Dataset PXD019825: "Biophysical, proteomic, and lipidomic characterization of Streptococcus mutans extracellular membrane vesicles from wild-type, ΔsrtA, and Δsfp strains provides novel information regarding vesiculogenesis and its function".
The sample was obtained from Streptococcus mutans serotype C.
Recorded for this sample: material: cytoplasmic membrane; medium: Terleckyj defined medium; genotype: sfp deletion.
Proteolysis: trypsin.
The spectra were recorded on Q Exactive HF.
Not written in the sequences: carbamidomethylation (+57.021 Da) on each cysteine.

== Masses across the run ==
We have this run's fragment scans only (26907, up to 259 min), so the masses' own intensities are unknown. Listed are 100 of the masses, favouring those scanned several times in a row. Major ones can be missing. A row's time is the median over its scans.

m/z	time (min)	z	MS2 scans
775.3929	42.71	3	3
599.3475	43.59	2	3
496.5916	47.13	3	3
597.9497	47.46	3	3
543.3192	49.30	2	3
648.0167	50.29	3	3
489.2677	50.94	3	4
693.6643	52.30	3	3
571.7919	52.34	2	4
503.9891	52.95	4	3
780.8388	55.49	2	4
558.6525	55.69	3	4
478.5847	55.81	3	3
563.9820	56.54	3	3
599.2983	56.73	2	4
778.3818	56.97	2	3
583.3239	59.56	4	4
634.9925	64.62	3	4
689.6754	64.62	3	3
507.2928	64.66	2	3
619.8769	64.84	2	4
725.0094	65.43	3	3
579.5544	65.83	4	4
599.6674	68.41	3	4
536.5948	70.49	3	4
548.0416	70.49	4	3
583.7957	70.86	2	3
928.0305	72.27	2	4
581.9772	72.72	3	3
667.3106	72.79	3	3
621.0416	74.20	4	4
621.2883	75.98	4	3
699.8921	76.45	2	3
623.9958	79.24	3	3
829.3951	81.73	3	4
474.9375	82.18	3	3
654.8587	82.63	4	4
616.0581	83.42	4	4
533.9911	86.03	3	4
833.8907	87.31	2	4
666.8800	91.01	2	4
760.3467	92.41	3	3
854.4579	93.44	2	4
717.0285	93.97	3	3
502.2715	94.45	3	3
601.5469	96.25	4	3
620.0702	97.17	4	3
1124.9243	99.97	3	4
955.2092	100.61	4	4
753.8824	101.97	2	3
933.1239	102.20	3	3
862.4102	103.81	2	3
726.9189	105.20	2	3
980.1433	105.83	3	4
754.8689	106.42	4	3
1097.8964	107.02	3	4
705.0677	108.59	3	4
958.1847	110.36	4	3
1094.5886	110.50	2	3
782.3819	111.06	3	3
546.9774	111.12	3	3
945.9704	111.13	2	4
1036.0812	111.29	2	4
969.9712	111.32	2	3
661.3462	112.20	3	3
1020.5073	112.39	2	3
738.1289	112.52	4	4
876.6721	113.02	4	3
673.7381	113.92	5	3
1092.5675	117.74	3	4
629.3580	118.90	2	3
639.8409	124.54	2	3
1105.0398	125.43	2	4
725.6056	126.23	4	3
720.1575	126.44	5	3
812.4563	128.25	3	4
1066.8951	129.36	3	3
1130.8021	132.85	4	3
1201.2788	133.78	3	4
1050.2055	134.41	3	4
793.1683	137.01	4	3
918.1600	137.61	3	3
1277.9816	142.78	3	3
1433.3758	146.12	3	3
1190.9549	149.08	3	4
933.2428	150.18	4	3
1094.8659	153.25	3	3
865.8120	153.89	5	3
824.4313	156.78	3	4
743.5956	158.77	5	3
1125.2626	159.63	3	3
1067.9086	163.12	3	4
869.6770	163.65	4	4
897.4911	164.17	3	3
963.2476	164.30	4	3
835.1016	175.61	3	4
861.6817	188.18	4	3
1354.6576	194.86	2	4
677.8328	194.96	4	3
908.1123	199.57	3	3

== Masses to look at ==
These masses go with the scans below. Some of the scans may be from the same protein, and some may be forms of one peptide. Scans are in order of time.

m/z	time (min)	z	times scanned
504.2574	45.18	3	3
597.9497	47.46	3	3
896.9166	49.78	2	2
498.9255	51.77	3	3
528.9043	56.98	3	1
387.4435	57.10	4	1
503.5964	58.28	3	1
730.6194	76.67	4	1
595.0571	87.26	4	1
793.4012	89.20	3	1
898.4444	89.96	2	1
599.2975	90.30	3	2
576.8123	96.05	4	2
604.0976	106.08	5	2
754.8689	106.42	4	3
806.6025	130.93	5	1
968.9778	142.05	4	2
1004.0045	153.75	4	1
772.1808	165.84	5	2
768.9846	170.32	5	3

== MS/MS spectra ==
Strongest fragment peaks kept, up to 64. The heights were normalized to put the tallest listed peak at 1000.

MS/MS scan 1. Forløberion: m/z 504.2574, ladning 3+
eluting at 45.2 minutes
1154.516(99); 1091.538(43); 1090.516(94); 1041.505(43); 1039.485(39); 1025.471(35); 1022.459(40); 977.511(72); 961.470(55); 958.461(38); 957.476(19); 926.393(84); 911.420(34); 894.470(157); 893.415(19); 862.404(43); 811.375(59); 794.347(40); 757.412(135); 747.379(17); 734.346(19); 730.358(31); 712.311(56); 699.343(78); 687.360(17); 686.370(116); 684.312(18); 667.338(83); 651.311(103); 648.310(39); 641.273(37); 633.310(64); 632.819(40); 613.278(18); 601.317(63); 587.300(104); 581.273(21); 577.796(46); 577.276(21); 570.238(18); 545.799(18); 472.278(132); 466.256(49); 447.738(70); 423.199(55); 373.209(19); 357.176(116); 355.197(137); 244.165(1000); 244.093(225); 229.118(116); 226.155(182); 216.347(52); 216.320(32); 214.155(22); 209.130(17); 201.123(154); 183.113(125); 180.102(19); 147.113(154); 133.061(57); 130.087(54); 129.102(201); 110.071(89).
Sequences that fit:
1. IDQLM(ox)HAVDVEPK: 0.99
Protein: Aldehyde-alcohol dehydrogenase (adhE, A0AAX1K2M4)
Identified fragments:
- 147.113: y1 +K
- 244.165: y2 +P
- 373.209: y3 +E
- 472.278: y4 +V
- 587.300: y5 +D
- 686.370: y6 +V
- 757.412: y7 +A
- 894.470: y8 +H
- 447.738: y8++
- 1041.505: y9 +M(ox)
- 577.796: y10++ +L
- 699.343: y12++ +DQ
- 229.118: b2 +ID
- 357.176: b3 +Q
- 1039.485: b9
- 129.102: y1-H2O
- 130.087: y1-NH3
- 226.155: y2-H2O
- 355.197: y3-H2O
- 977.511: y9-CH4SO
- 545.799: y10-CH4SO++
- 632.819: y11-H2O++
- 633.310: y11-NH3++
- 667.338: y12-CH4SO++
- 1022.459: b9-NH3
- 201.123: a2
- 244.093: internal DQ
- 423.199: internal HAVD
- 110.071: imm. H

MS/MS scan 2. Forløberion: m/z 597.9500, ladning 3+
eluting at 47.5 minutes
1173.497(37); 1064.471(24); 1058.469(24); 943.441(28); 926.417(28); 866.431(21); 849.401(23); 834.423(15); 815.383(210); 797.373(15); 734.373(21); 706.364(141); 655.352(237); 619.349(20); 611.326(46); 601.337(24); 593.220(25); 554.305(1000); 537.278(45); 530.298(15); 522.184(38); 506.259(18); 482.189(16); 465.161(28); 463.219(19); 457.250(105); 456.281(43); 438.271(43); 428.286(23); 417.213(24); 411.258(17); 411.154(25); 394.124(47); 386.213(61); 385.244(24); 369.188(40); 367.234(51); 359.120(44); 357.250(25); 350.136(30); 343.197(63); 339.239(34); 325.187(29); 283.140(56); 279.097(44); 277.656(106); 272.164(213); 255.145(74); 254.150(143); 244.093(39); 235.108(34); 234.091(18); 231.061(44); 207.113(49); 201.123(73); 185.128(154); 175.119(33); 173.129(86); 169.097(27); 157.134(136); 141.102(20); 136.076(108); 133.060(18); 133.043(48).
Sequences that fit:
1. LASLAYDDQCTPANPR: 0.99
Protein: Aldehyde-alcohol dehydrogenase (adhE, A0AAX1K2M4)
Identified fragments:
- 175.119: y1 +R
- 386.213: y3 +NP
- 457.250: y4 +A
- 554.305: y5 +P
- 277.656: y5++
- 655.352: y6 +T
- 815.383: y7 +C
- 943.441: y8 +Q
- 1058.469: y9 +D
- 1173.497: y10 +D
- 185.128: b2 +LA
- 272.164: b3 +S
- 385.244: b4 +L
- 456.281: b5 +A
- 619.349: b6 +Y
- 734.373: b7 +D
- 849.401: b8 +D
- 255.145: y2-NH3
- 369.188: y3-NH3
- 537.278: y5-NH3
- 797.373: y7-H2O
- 926.417: y8-NH3
- 463.219: y8-H2O++
- 254.150: b3-H2O
- 367.234: b4-H2O
- 438.271: b5-H2O
- 601.337: b6-H2O
- 157.134: a2
- 357.250: a4
- 428.286: a5
- 141.102: internal PA-CO
- 169.097: internal PA
- 173.129: internal SL-CO
- 201.123: internal SL
- 207.113: internal AY-CO
- 231.061: internal DD
- 235.108: internal AY
- 244.093: internal DQ
- 279.097: internal YD
- 283.140: internal PAN
- 343.197: internal ASLA
- 350.136: internal AYD
- 359.120: internal DDQ
- 394.124: internal YDD
- 465.161: internal AYDD
- 522.184: internal YDDQ
- 133.043: imm. C(cam)
- 136.076: imm. Y

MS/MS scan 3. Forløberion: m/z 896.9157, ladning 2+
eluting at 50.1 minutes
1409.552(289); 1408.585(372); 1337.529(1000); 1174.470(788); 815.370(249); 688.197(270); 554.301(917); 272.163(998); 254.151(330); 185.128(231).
Compared with scan 2, the neutral mass is about 0.99 Da heavier. The peaks in common include scan 2's b2, b3, y5 and y7. Shifted by that mass: scan 2's y10 to 1174.470.
Sequences that fit:
1. LASLAYDDQ(deam)CTPANPR: 0.85
Protein: Aldehyde-alcohol dehydrogenase (adhE, A0AAX1K2M4)
Identified fragments:
- 554.301: y5
- 815.370: y7 +CT
- 1174.470: y10 +DDQ(deam)
- 1337.529: y11 +Y
- 1408.585: y12 +A
- 185.128: b2 +LA
- 272.163: b3 +S
- 254.151: b3-H2O

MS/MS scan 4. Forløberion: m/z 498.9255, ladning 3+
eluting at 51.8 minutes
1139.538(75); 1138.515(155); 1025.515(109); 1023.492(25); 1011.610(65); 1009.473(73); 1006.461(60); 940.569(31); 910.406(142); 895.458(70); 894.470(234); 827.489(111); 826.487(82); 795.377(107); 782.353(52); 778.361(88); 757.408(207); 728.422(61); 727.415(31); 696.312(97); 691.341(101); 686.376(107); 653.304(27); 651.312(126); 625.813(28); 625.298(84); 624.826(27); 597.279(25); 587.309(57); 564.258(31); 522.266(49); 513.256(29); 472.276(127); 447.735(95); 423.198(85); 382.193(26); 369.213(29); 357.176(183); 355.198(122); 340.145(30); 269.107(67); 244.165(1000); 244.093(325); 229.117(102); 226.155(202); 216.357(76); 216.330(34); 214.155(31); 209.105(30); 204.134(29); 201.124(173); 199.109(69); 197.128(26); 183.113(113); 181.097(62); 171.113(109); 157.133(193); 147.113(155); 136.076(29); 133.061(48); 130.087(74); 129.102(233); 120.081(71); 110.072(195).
Relative to scan 1, this peptide measures about 16.00 Da lighter. The peaks in common include scan 1's y1, y2, y4, y5, y6, y7, y8 and y8++. Moved by the same mass, divided by the ion's charge: scan 1's b9 to 1023.492, y9 to 1025.515, y12++ to 691.341.
Sequences that fit:
1. IDQLMHAVDVEPK: 0.99
Protein: Aldehyde-alcohol dehydrogenase (adhE, A0AAX1K2M4)
Identified fragments:
- 147.113: y1 +K
- 244.165: y2 +P
- 472.276: y4 +VE
- 587.309: y5 +D
- 686.376: y6 +V
- 757.408: y7 +A
- 894.470: y8 +H
- 447.735: y8++
- 1025.515: y9 +M
- 513.256: y9++
- 691.341: y12++ +DQL
- 229.117: b2 +ID
- 357.176: b3 +Q
- 1023.492: b9
- 129.102: y1-H2O
- 130.087: y1-NH3
- 226.155: y2-H2O
- 355.198: y3-H2O
- 624.826: y11-H2O++
- 340.145: b3-NH3
- 1006.461: b9-NH3
- 201.124: a2
- 171.113: internal AV
- 209.105: internal HA
- 244.093: internal DQ
- 269.107: internal MH
- 382.193: internal LMH
- 423.198: internal HAVD
- 110.072: imm. H

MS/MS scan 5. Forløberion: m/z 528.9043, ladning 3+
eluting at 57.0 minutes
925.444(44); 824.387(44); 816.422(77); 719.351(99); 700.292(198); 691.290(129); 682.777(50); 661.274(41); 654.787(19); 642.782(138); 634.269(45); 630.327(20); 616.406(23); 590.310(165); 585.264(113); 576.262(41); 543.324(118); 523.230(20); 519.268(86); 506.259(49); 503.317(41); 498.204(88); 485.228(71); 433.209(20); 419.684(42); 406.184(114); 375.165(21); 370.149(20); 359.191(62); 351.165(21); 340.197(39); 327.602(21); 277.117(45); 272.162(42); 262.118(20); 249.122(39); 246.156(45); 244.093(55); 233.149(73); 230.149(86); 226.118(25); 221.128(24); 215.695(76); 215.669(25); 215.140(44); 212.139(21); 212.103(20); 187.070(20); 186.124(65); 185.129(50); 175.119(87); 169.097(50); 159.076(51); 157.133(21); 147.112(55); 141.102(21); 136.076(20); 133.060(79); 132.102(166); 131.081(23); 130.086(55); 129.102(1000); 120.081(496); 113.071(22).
Sequences that fit:
1. GKDDAELVEALCAR with a calcium ion in place of two protons (+37.947 Da) (unlocalised): 0.90
Protein: Aldehyde-alcohol dehydrogenase (adhE, A0AAX1K2M4)
Identified fragments:
- 175.119: y1 +R
- 246.156: y2 +A
- 406.184: y3 +C
- 519.268: y4 +L
- 590.310: y5 +A
- 719.351: y6 +E
- 585.264: y10++
- 642.782: y11++ +D
- 700.292: y12++ +D
- 186.124: b2 +GK
- 327.602: b6++
- 498.204: b9++ +LVE
- 576.262: y10-H2O++
- 634.269: y11-NH3++
- 691.290: y12-H2O++
- 169.097: b2-NH3
- 661.274: b12-H2O++
- 523.230: precursor-NH3+++

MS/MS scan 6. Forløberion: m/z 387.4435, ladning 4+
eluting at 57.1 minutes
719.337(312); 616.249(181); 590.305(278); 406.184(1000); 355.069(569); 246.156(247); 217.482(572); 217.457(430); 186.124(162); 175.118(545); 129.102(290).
Compared with scan 5, the neutral mass is about 37.95 Da lighter. Shared peaks include scan 5's b2, y1, y2, y3, y5 and y6.
Sequences that fit:
1. GKDDAELVEALCAR: 0.99
Protein: Aldehyde-alcohol dehydrogenase (adhE, A0AAX1K2M4)
Identified fragments:
- 175.118: y1 +R
- 246.156: y2 +A
- 406.184: y3 +C
- 590.305: y5 +AL
- 719.337: y6 +E
- 186.124: b2 +GK
- 616.249: b6

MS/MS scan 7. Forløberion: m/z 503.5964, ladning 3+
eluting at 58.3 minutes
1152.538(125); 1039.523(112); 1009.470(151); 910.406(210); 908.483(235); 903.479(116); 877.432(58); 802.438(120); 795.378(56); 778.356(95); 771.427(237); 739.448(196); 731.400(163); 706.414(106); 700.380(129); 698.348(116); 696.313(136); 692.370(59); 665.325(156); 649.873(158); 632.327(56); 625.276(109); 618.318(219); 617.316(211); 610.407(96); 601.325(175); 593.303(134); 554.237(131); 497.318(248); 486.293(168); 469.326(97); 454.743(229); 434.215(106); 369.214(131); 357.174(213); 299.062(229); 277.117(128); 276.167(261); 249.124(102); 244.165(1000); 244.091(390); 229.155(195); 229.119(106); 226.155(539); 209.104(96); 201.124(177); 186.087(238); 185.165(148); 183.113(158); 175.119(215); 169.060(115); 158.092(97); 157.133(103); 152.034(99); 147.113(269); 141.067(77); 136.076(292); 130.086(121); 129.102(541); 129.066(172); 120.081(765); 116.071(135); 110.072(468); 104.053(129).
Relative to scan 4, the neutral mass is about 14.01 Da heavier. The peaks in common include scan 4's b2, b3, y1 and y2. Moved by the same mass: scan 4's y4 to 486.293, y5 to 601.325, y6 to 700.380, y7 to 771.427, y9 to 1039.523.
Sequences that fit:
1. IDQLMHAVDVE(me)PK: 0.90
Protein: Aldehyde-alcohol dehydrogenase (adhE, A0AAX1K2M4)
Identified fragments:
- 147.113: y1 +K
- 244.165: y2 +P
- 486.293: y4 +VE(me)
- 601.325: y5 +D
- 700.380: y6 +V
- 771.427: y7 +A
- 1039.523: y9 +MH
- 698.348: y12++ +DQL
- 229.119: b2 +ID
- 357.174: b3 +Q
- 908.483: b8
- 454.743: b8++
- 129.102: y1-H2O
- 130.086: y1-NH3
- 226.155: y2-H2O
- 369.214: y3-H2O
- 632.327: y11-NH3++
- 201.124: a2
- 104.053: imm. M
- 110.072: imm. H

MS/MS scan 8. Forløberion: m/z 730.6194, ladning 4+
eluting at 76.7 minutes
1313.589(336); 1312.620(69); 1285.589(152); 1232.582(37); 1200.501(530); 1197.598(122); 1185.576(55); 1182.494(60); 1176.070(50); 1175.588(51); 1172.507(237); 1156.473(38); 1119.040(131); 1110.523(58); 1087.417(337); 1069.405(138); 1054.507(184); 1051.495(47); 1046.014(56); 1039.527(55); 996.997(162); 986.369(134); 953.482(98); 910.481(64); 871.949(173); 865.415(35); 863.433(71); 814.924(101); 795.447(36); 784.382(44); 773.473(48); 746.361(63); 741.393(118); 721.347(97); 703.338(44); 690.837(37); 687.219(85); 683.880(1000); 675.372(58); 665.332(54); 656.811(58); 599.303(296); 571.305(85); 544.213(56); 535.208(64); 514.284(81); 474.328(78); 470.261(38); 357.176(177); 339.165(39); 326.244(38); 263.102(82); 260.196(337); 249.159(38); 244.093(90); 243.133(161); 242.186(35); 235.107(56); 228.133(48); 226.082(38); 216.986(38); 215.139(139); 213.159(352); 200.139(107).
Sequences that fit:
1. LVIENLEDSYNFDPKNPTLRGEQAR selected as M+1: 0.65
2. LVIEN(deam)LEDSYNFDPKNPTLRGEQAR: 0.20
Protein: Aldehyde-alcohol dehydrogenase (adhE, A0AAX1K2M4)
Identified fragments, taking the likeliest candidate:
- 514.284: y9++
- 571.305: y10++ +N
- 683.880: y12++ +PK
- 741.393: y13++ +D
- 814.924: y14++ +F
- 871.949: y15++ +N
- 953.482: y16++ +Y
- 996.997: y17++ +S
- 1054.507: y18++ +D
- 703.338: y18+++
- 1119.040: y19++ +E
- 746.361: y19+++
- 1175.588: y20++ +L
- 1232.582: y21++ +N
- 213.159: b2 +LV
- 326.244: b3 +I
- 675.372: y12-NH3++
- 863.433: y15-NH3++
- 1110.523: y19-NH3++
- 339.165: internal IEN-H2O
- 357.176: internal IEN
- 470.261: internal IENL

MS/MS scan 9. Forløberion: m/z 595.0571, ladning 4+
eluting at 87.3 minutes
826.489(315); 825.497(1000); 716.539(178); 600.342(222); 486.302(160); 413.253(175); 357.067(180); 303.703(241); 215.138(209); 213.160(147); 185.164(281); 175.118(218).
Sequences that fit:
1. LVIENLEDSYNFDPKNPTLR: 0.90
Protein: Aldehyde-alcohol dehydrogenase (adhE, A0AAX1K2M4)
Identified fragments:
- 175.118: y1 +R
- 486.302: y4 +PTL
- 600.342: y5 +N
- 825.497: y7 +PK
- 413.253: y7++
- 213.160: b2 +LV
- 185.164: a2
- 215.138: internal TL

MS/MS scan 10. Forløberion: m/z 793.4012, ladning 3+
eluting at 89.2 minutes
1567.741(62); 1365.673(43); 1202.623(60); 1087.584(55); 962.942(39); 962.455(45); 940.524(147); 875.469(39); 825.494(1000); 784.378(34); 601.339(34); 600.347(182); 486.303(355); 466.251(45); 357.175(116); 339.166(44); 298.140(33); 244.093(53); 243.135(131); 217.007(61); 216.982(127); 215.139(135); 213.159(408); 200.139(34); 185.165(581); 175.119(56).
Against scan 9, the neutral mass is about 0.98 Da heavier. Recurring here: scan 9's b2, y1, y4, y5 and y7.
Sequences that fit:
1. LVIENLEDSYN(deam)FDPKNPTLR: 0.98
Protein: Aldehyde-alcohol dehydrogenase (adhE, A0AAX1K2M4)
Identified fragments:
- 175.119: y1 +R
- 486.303: y4 +PTL
- 600.347: y5 +N
- 825.494: y7 +PK
- 940.524: y8 +D
- 1087.584: y9 +F
- 1202.623: y10 +N(deam)
- 1365.673: y11 +Y
- 1567.741: y13 +DS
- 784.378: y13++
- 962.455: y16++ +NLE
- 213.159: b2 +LV
- 185.165: a2
- 215.139: internal TL
- 243.135: internal IE
- 244.093: internal EN
- 339.166: internal IEN-H2O
- 357.175: internal IEN

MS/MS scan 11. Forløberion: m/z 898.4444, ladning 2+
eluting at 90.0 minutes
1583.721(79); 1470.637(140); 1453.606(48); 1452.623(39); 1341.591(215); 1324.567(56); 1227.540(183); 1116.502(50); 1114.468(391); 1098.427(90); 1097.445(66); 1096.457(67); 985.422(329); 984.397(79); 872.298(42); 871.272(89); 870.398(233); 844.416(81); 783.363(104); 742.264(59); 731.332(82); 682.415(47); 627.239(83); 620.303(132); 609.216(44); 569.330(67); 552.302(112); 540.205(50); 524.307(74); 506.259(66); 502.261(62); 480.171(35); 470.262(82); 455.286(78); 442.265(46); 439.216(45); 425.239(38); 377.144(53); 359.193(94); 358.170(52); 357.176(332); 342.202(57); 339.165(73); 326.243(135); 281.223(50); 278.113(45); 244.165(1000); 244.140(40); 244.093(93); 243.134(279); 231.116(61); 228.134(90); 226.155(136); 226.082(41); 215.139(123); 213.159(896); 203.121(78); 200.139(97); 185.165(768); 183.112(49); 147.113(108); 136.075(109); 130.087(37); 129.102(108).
Against scan 10, this peptide measures about 582.31 Da lighter. The peaks in common include scan 10's b2. Shifted by that mass: that scan's y10 to 620.303 (y5 here), y11 to 783.363 (y6 here), y13 to 985.422 (y8 here).
Sequences that fit:
1. LVIENLEDSYNFDPK: 0.99
Protein: Aldehyde-alcohol dehydrogenase (adhE, A0AAX1K2M4)
Identified fragments:
- 147.113: y1 +K
- 244.165: y2 +P
- 359.193: y3 +D
- 506.259: y4 +F
- 620.303: y5 +N
- 783.363: y6 +Y
- 870.398: y7 +S
- 985.422: y8 +D
- 1114.468: y9 +E
- 1227.540: y10 +L
- 1341.591: y11 +N
- 1470.637: y12 +E
- 1583.721: y13 +I
- 213.159: b2 +LV
- 326.243: b3 +I
- 455.286: b4 +E
- 569.330: b5 +N
- 682.415: b6 +L
- 129.102: y1-H2O
- 130.087: y1-NH3
- 226.155: y2-H2O
- 1096.457: y9-H2O
- 1097.445: y9-NH3
- 1324.567: y11-NH3
- 1452.623: y12-H2O
- 1453.606: y12-NH3
- 552.302: b5-NH3
- 185.165: a2
- 200.139: internal NL-CO
- 215.139: internal IE-CO
- 226.082: internal EN-H2O
- 228.134: internal NL
- 243.134: internal IE
- 244.093: internal EN
- 278.113: internal YN
- 339.165: internal IEN-H2O
- 342.202: internal VIE
- 357.176: internal IEN
- 377.144: internal NFD
- 470.262: internal IENL
- 480.171: internal DSYN
- 540.205: internal YNFD
- 136.075: imm. Y

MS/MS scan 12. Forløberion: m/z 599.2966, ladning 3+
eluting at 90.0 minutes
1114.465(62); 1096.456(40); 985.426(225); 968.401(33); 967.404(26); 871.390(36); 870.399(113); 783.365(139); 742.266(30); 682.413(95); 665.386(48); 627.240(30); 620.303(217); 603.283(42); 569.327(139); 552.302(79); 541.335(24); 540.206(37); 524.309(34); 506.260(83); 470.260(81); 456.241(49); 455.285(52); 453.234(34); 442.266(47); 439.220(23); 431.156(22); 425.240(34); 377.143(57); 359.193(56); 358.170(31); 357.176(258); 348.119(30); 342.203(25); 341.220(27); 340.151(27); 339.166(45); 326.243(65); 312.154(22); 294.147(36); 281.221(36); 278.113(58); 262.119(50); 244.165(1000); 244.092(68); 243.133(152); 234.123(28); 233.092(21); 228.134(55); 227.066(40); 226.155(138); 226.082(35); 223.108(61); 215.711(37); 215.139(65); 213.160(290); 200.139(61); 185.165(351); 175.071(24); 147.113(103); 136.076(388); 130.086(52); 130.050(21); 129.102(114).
The same neutral mass as scan 11, at another charge and at about the same time. Recurring here: that scan's y2, y3, y4, y5, y6, y7, y8 and y9.
Sequences that fit:
1. LVIENLEDSYNFDPK: 0.99
Protein: Aldehyde-alcohol dehydrogenase (adhE, A0AAX1K2M4)
Identified fragments:
- 147.113: y1 +K
- 244.165: y2 +P
- 359.193: y3 +D
- 506.260: y4 +F
- 620.303: y5 +N
- 783.365: y6 +Y
- 870.399: y7 +S
- 985.426: y8 +D
- 1114.465: y9 +E
- 213.160: b2 +LV
- 326.243: b3 +I
- 455.285: b4 +E
- 569.327: b5 +N
- 682.413: b6 +L
- 129.102: y1-H2O
- 130.086: y1-NH3
- 226.155: y2-H2O
- 603.283: y5-NH3
- 968.401: y8-NH3
- 1096.456: y9-H2O
- 552.302: b5-NH3
- 665.386: b6-NH3
- 185.165: a2
- 541.335: a5
- 200.139: internal NL-CO
- 215.139: internal IE-CO
- 226.082: internal EN-H2O
- 228.134: internal NL
- 234.123: internal NF-CO
- 243.133: internal IE
- 244.092: internal EN
- 262.119: internal NF
- 278.113: internal YN
- 339.166: internal IEN-H2O
- 342.203: internal VIE
- 357.176: internal IEN
- 377.143: internal NFD
- 470.260: internal IENL
- 540.206: internal YNFD
- 136.076: imm. Y

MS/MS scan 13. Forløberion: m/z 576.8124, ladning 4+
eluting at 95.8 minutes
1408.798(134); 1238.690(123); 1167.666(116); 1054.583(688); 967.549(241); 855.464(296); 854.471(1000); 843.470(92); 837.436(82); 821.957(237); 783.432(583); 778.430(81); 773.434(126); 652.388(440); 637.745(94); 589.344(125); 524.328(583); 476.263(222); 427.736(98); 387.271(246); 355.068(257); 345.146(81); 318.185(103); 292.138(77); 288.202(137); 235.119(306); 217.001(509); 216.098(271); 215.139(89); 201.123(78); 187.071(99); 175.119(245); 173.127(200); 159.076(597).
Sequences that fit:
1. TGGEFGLPHGLAISIAMQHVIR: 0.99
Protein: Aldehyde-alcohol dehydrogenase (adhE, A0AAX1K2M4)
Identified fragments:
- 175.119: y1 +R
- 288.202: y2 +I
- 387.271: y3 +V
- 524.328: y4 +H
- 652.388: y5 +Q
- 783.432: y6 +M
- 854.471: y7 +A
- 427.736: y7++
- 967.549: y8 +I
- 1054.583: y9 +S
- 1167.666: y10 +I
- 1238.690: y11 +A
- 1408.798: y13 +GL
- 773.434: y14++ +H
- 821.957: y15++ +P
- 159.076: b2 +TG
- 216.098: b3 +G
- 345.146: b4 +E
- 318.185: y5-NH3++
- 837.436: y7-NH3
- 173.127: internal IS-CO
- 187.071: internal GE
- 201.123: internal IS
- 235.119: internal PH
- 292.138: internal PHG
- 476.263: internal PHGLA
- 589.344: internal PHGLAI

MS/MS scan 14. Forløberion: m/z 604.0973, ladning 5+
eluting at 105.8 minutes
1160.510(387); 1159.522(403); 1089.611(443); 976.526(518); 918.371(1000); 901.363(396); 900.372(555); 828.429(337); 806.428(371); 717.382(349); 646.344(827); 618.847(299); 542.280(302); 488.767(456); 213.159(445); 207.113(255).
Sequences that fit:
1. ENMHYAATLAGMAFSNAFLGINHSLAHK: 0.90
Protein: Aldehyde-alcohol dehydrogenase (adhE, A0AAX1K2M4)
Identified fragments:
- 806.428: y7
- 976.526: y9 +GI
- 488.767: y9++
- 1089.611: y10 +L
- 618.847: y11++ +F
- 828.429: y15++
- 918.371: b8
- 1159.522: b11 +LAG
- 900.372: b8-H2O

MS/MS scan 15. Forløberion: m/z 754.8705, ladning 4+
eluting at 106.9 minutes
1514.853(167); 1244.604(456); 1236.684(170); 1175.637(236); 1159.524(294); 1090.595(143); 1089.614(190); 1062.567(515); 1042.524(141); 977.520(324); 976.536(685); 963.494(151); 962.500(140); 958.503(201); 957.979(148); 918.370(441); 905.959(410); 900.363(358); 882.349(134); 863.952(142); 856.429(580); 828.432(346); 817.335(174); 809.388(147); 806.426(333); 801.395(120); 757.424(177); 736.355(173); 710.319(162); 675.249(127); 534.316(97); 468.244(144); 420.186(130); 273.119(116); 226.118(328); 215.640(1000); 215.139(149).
The same neutral mass as scan 14, at another charge. Shared peaks include scan 14's b8, b11, y7, y9, y10 and y15++.
Sequences that fit:
1. ENMHYAATLAGMAFSNAFLGINHSLAHK: 0.90
Protein: Aldehyde-alcohol dehydrogenase (adhE, A0AAX1K2M4)
Identified fragments:
- 806.426: y7
- 976.536: y9 +GI
- 1089.614: y10 +L
- 1236.684: y11 +F
- 828.432: y15++
- 863.952: y16++ +A
- 957.979: y18++ +GM
- 675.249: b5
- 817.335: b7 +AA
- 918.370: b8 +T
- 1159.524: b11 +LAG
- 958.503: y9-H2O
- 1244.604: y24-NH3++
- 900.363: b8-H2O
- 215.139: internal TL
- 273.119: internal SNA
- 420.186: internal AFSN
Looks chimeric with: RADFGYVINAHPELQVILTADDPNNEDPQLISQEIAHHIK (6+), giving y4 534.316, b6 710.319, b7 809.388, y9 1062.567

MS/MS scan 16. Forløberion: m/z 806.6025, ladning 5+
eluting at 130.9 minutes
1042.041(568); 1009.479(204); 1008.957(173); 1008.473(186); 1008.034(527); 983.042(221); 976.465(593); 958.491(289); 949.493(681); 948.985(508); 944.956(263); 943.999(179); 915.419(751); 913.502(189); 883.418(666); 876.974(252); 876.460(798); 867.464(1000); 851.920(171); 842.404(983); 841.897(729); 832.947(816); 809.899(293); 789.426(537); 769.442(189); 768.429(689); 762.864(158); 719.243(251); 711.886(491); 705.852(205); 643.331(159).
Sequences that fit:
1. RTVALSGLDTLSHALESYVSVM(ox)ASDFTRPWSM(ox)EAIR: 0.90
Protein: Aldehyde-alcohol dehydrogenase (adhE, A0AAX1K2M4)
Identified fragments:
- 762.864: y12++
- 841.897: y14++ +AS
- 915.419: y15++ +M(ox)
- 1008.473: y17++ +SV
- 913.502: b9
- 711.886: b14++
- 768.429: b15++ +L
- 832.947: b16++ +E
- 876.460: b17++ +S
- 809.899: y14-CH4SO++
- 883.418: y15-CH4SO++
- 976.465: y17-CH4SO++
- 867.464: b17-H2O++
- 948.985: b18-H2O++
- 949.493: b18-NH3++
- 1042.041: b20-H2O++
- 842.404: y14++ iso1

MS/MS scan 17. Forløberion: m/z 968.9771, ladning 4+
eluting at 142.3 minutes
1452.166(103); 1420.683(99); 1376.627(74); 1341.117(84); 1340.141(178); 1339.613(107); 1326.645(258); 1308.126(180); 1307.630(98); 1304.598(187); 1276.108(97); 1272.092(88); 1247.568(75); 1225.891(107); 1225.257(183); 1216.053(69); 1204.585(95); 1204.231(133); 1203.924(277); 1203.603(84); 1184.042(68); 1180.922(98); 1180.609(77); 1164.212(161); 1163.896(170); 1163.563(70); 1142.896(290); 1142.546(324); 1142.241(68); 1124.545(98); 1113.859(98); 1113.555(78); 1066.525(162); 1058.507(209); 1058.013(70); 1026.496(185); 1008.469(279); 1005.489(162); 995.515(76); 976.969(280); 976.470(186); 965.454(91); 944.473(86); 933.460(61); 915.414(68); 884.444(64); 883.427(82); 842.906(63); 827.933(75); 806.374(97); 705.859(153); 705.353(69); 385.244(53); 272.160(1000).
Sequences that fit:
1. TVALSGLDTLSHALESYVSVM(ox)ASDFTRPWSM(ox)EAIR: 0.90
Protein: Aldehyde-alcohol dehydrogenase (adhE, A0AAX1K2M4)
Identified fragments:
- 1005.489: y8
- 705.353: y11++ +FTR
- 806.374: y13++ +SD
- 915.414: y15++ +M(ox)A
- 1008.469: y17++ +SV
- 1058.013: y18++ +V
- 1247.568: y21++ +ESY
- 1339.613: y23++ +AL
- 1163.563: y31+++
- 272.160: b3 +TVA
- 385.244: b4 +L
- 976.470: y17-CH4SO++
- 1307.630: y23-CH4SO++
- 976.969: y17-CH4SO++ iso1
- 1163.896: y31+++ iso1
- 1308.126: y23-CH4SO++ iso1

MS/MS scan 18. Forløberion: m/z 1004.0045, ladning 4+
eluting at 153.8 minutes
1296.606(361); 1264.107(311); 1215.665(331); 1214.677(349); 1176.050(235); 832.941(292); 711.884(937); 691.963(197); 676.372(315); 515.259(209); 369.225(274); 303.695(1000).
Sequences that fit:
1. RTVALSGLDTLSHALESYVSVMASDFTRPWSM(ox)EAIR: 0.35
2. RTVALSGLDTLSHALESYVSVM(ox)ASDFTRPWSMEAIR: 0.25
Protein: Aldehyde-alcohol dehydrogenase (adhE, A0AAX1K2M4), if the peptide is right
Identified fragments, taking the likeliest candidate:
- 1214.677: b12
- 676.372: b13++ +H
- 711.884: b14++ +A
- 832.941: b16++ +LE

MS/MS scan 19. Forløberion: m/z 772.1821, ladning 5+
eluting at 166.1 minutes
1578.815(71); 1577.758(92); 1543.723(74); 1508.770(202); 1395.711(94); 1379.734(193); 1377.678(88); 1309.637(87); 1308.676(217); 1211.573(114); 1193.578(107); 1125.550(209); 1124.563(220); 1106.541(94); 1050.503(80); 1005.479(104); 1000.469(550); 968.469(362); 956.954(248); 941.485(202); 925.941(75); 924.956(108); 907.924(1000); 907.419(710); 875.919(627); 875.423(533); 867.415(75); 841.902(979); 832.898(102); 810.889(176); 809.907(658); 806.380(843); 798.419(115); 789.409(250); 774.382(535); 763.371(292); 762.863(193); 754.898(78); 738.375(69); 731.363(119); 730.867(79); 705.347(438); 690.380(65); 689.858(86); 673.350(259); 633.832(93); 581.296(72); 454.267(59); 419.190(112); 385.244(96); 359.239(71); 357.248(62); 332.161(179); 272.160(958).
Compared with scan 17, this peptide measures about 16.01 Da lighter. Recurring here: that scan's b3, b4, y8, y11++ and y13++. Moved by the same mass, divided by the ion's charge: that scan's y15++ to 907.419, y17++ to 1000.469.
Sequences that fit:
1. TVALSGLDTLSHALESYVSVMASDFTRPWSM(ox)EAIR: 0.90
Protein: Aldehyde-alcohol dehydrogenase (adhE, A0AAX1K2M4)
Identified fragments:
- 359.239: y3 +AIR
- 1005.479: y8
- 581.296: y9++ +R
- 705.347: y11++ +FT
- 762.863: y12++ +D
- 806.380: y13++ +S
- 841.902: y14++ +A
- 907.419: y15++ +M
- 956.954: y16++ +V
- 1000.469: y17++ +S
- 272.160: b3 +TVA
- 385.244: b4 +L
- 633.832: b13++
- 1379.734: b14 +L
- 690.380: b14++
- 754.898: b15++ +E
- 798.419: b16++ +S
- 941.485: y8-CH4SO
- 673.350: y11-CH4SO++
- 730.867: y12-CH4SO++
- 774.382: y13-CH4SO++
- 832.898: y14-H2O++
- 875.423: y15-CH4SO++
- 924.956: y16-CH4SO++
- 968.469: y17-CH4SO++
- 454.267: b5-H2O
- 789.409: b16-H2O++
- 357.248: a4
- 731.363: y12-CH4SO++ iso1
- 763.371: y12++ iso1
- 875.919: y15-CH4SO++ iso1
- 907.924: y15++ iso1

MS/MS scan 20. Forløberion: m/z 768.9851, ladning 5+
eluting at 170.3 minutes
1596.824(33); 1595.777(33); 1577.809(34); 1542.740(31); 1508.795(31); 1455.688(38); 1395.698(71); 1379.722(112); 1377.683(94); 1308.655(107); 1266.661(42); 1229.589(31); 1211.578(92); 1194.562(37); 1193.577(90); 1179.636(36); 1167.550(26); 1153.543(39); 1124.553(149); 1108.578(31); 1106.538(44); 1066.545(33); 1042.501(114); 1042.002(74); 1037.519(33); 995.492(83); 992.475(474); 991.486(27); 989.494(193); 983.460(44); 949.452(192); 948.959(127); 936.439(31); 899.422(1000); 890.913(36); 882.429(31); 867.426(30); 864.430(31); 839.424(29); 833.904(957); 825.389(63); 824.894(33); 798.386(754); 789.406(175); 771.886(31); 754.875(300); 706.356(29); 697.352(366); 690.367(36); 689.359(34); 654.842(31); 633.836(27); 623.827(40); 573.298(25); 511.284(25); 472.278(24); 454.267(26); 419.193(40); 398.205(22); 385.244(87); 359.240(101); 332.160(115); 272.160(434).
Compared with scan 19, the neutral mass is about 15.99 Da lighter. The peaks in common include scan 19's b3, b4, b13++, b14++ and y3. Moved by the same mass, divided by the ion's charge: scan 19's y8 to 989.494, y9++ to 573.298, y11++ to 697.352, y12++ to 754.875, y13++ to 798.386.
Sequences that fit:
1. TVALSGLDTLSHALESYVSVMASDFTRPWSMEAIR: 0.99
Protein: Aldehyde-alcohol dehydrogenase (adhE, A0AAX1K2M4)
Identified fragments:
- 359.240: y3 +AIR
- 706.356: y6 +SME
- 989.494: y8 +PW
- 573.298: y9++ +R
- 623.827: y10++ +T
- 697.352: y11++ +F
- 754.875: y12++ +D
- 1595.777: y13 +S
- 798.386: y13++
- 833.904: y14++ +A
- 899.422: y15++ +M
- 948.959: y16++ +V
- 992.475: y17++ +S
- 1042.002: y18++ +V
- 1542.740: y27++
- 272.160: b3 +TVA
- 385.244: b4 +L
- 472.278: b5 +S
- 1266.661: b13
- 633.836: b13++
- 690.367: b14++ +L
- 1508.795: b15 +E
- 1229.589: y10-NH3
- 824.894: y14-H2O++
- 825.389: y14-NH3++
- 890.913: y15-NH3++
- 983.460: y17-H2O++
- 454.267: b5-H2O
- 511.284: b6-H2O
- 1577.809: b16-H2O
- 789.406: b16-H2O++
- 1042.501: y18++ iso1

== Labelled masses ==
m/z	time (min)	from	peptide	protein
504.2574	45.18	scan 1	IDQLM(ox)HAVDVEPK	adhE
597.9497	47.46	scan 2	LASLAYDDQCTPANPR	adhE
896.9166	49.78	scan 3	LASLAYDDQ(deam)CTPANPR	adhE
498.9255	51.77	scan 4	IDQLMHAVDVEPK	adhE
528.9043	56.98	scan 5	GKDDAELVEALCAR with a calcium ion in place of two protons (+37.947 Da) (unlocalised)	adhE
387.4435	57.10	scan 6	GKDDAELVEALCAR	adhE
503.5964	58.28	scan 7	IDQLMHAVDVE(me)PK	adhE
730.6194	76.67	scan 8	LVIENLEDSYNFDPKNPTLRGEQAR selected as M+1 (uncertain)	adhE
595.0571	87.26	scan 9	LVIENLEDSYNFDPKNPTLR	adhE
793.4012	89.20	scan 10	LVIENLEDSYN(deam)FDPKNPTLR	adhE
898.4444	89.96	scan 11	LVIENLEDSYNFDPK	adhE
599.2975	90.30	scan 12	LVIENLEDSYNFDPK	adhE
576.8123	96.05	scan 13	TGGEFGLPHGLAISIAMQHVIR	adhE
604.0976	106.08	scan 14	ENMHYAATLAGMAFSNAFLGINHSLAHK	adhE
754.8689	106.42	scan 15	ENMHYAATLAGMAFSNAFLGINHSLAHK	adhE
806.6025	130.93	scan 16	RTVALSGLDTLSHALESYVSVM(ox)ASDFTRPWSM(ox)EAIR	adhE
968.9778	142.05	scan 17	TVALSGLDTLSHALESYVSVM(ox)ASDFTRPWSM(ox)EAIR	adhE
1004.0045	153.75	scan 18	RTVALSGLDTLSHALESYVSVMASDFTRPWSM(ox)EAIR (only a guess)	adhE, if the peptide is right
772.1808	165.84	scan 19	TVALSGLDTLSHALESYVSVMASDFTRPWSM(ox)EAIR	adhE
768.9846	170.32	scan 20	TVALSGLDTLSHALESYVSVMASDFTRPWSMEAIR	adhE

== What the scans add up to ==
- Scans 1, 2, 3, 4, 5, 6, 7, 8, 9, 10, 11, 12, 13, 14, 15, 16, 17, 19 and 20: 10 peptides of Aldehyde-alcohol dehydrogenase (adhE, A0AAX1K2M4). These scans cover residues 669-779, 815-841 and 859-874 of its 889 residues. Scan 18 may belong here too.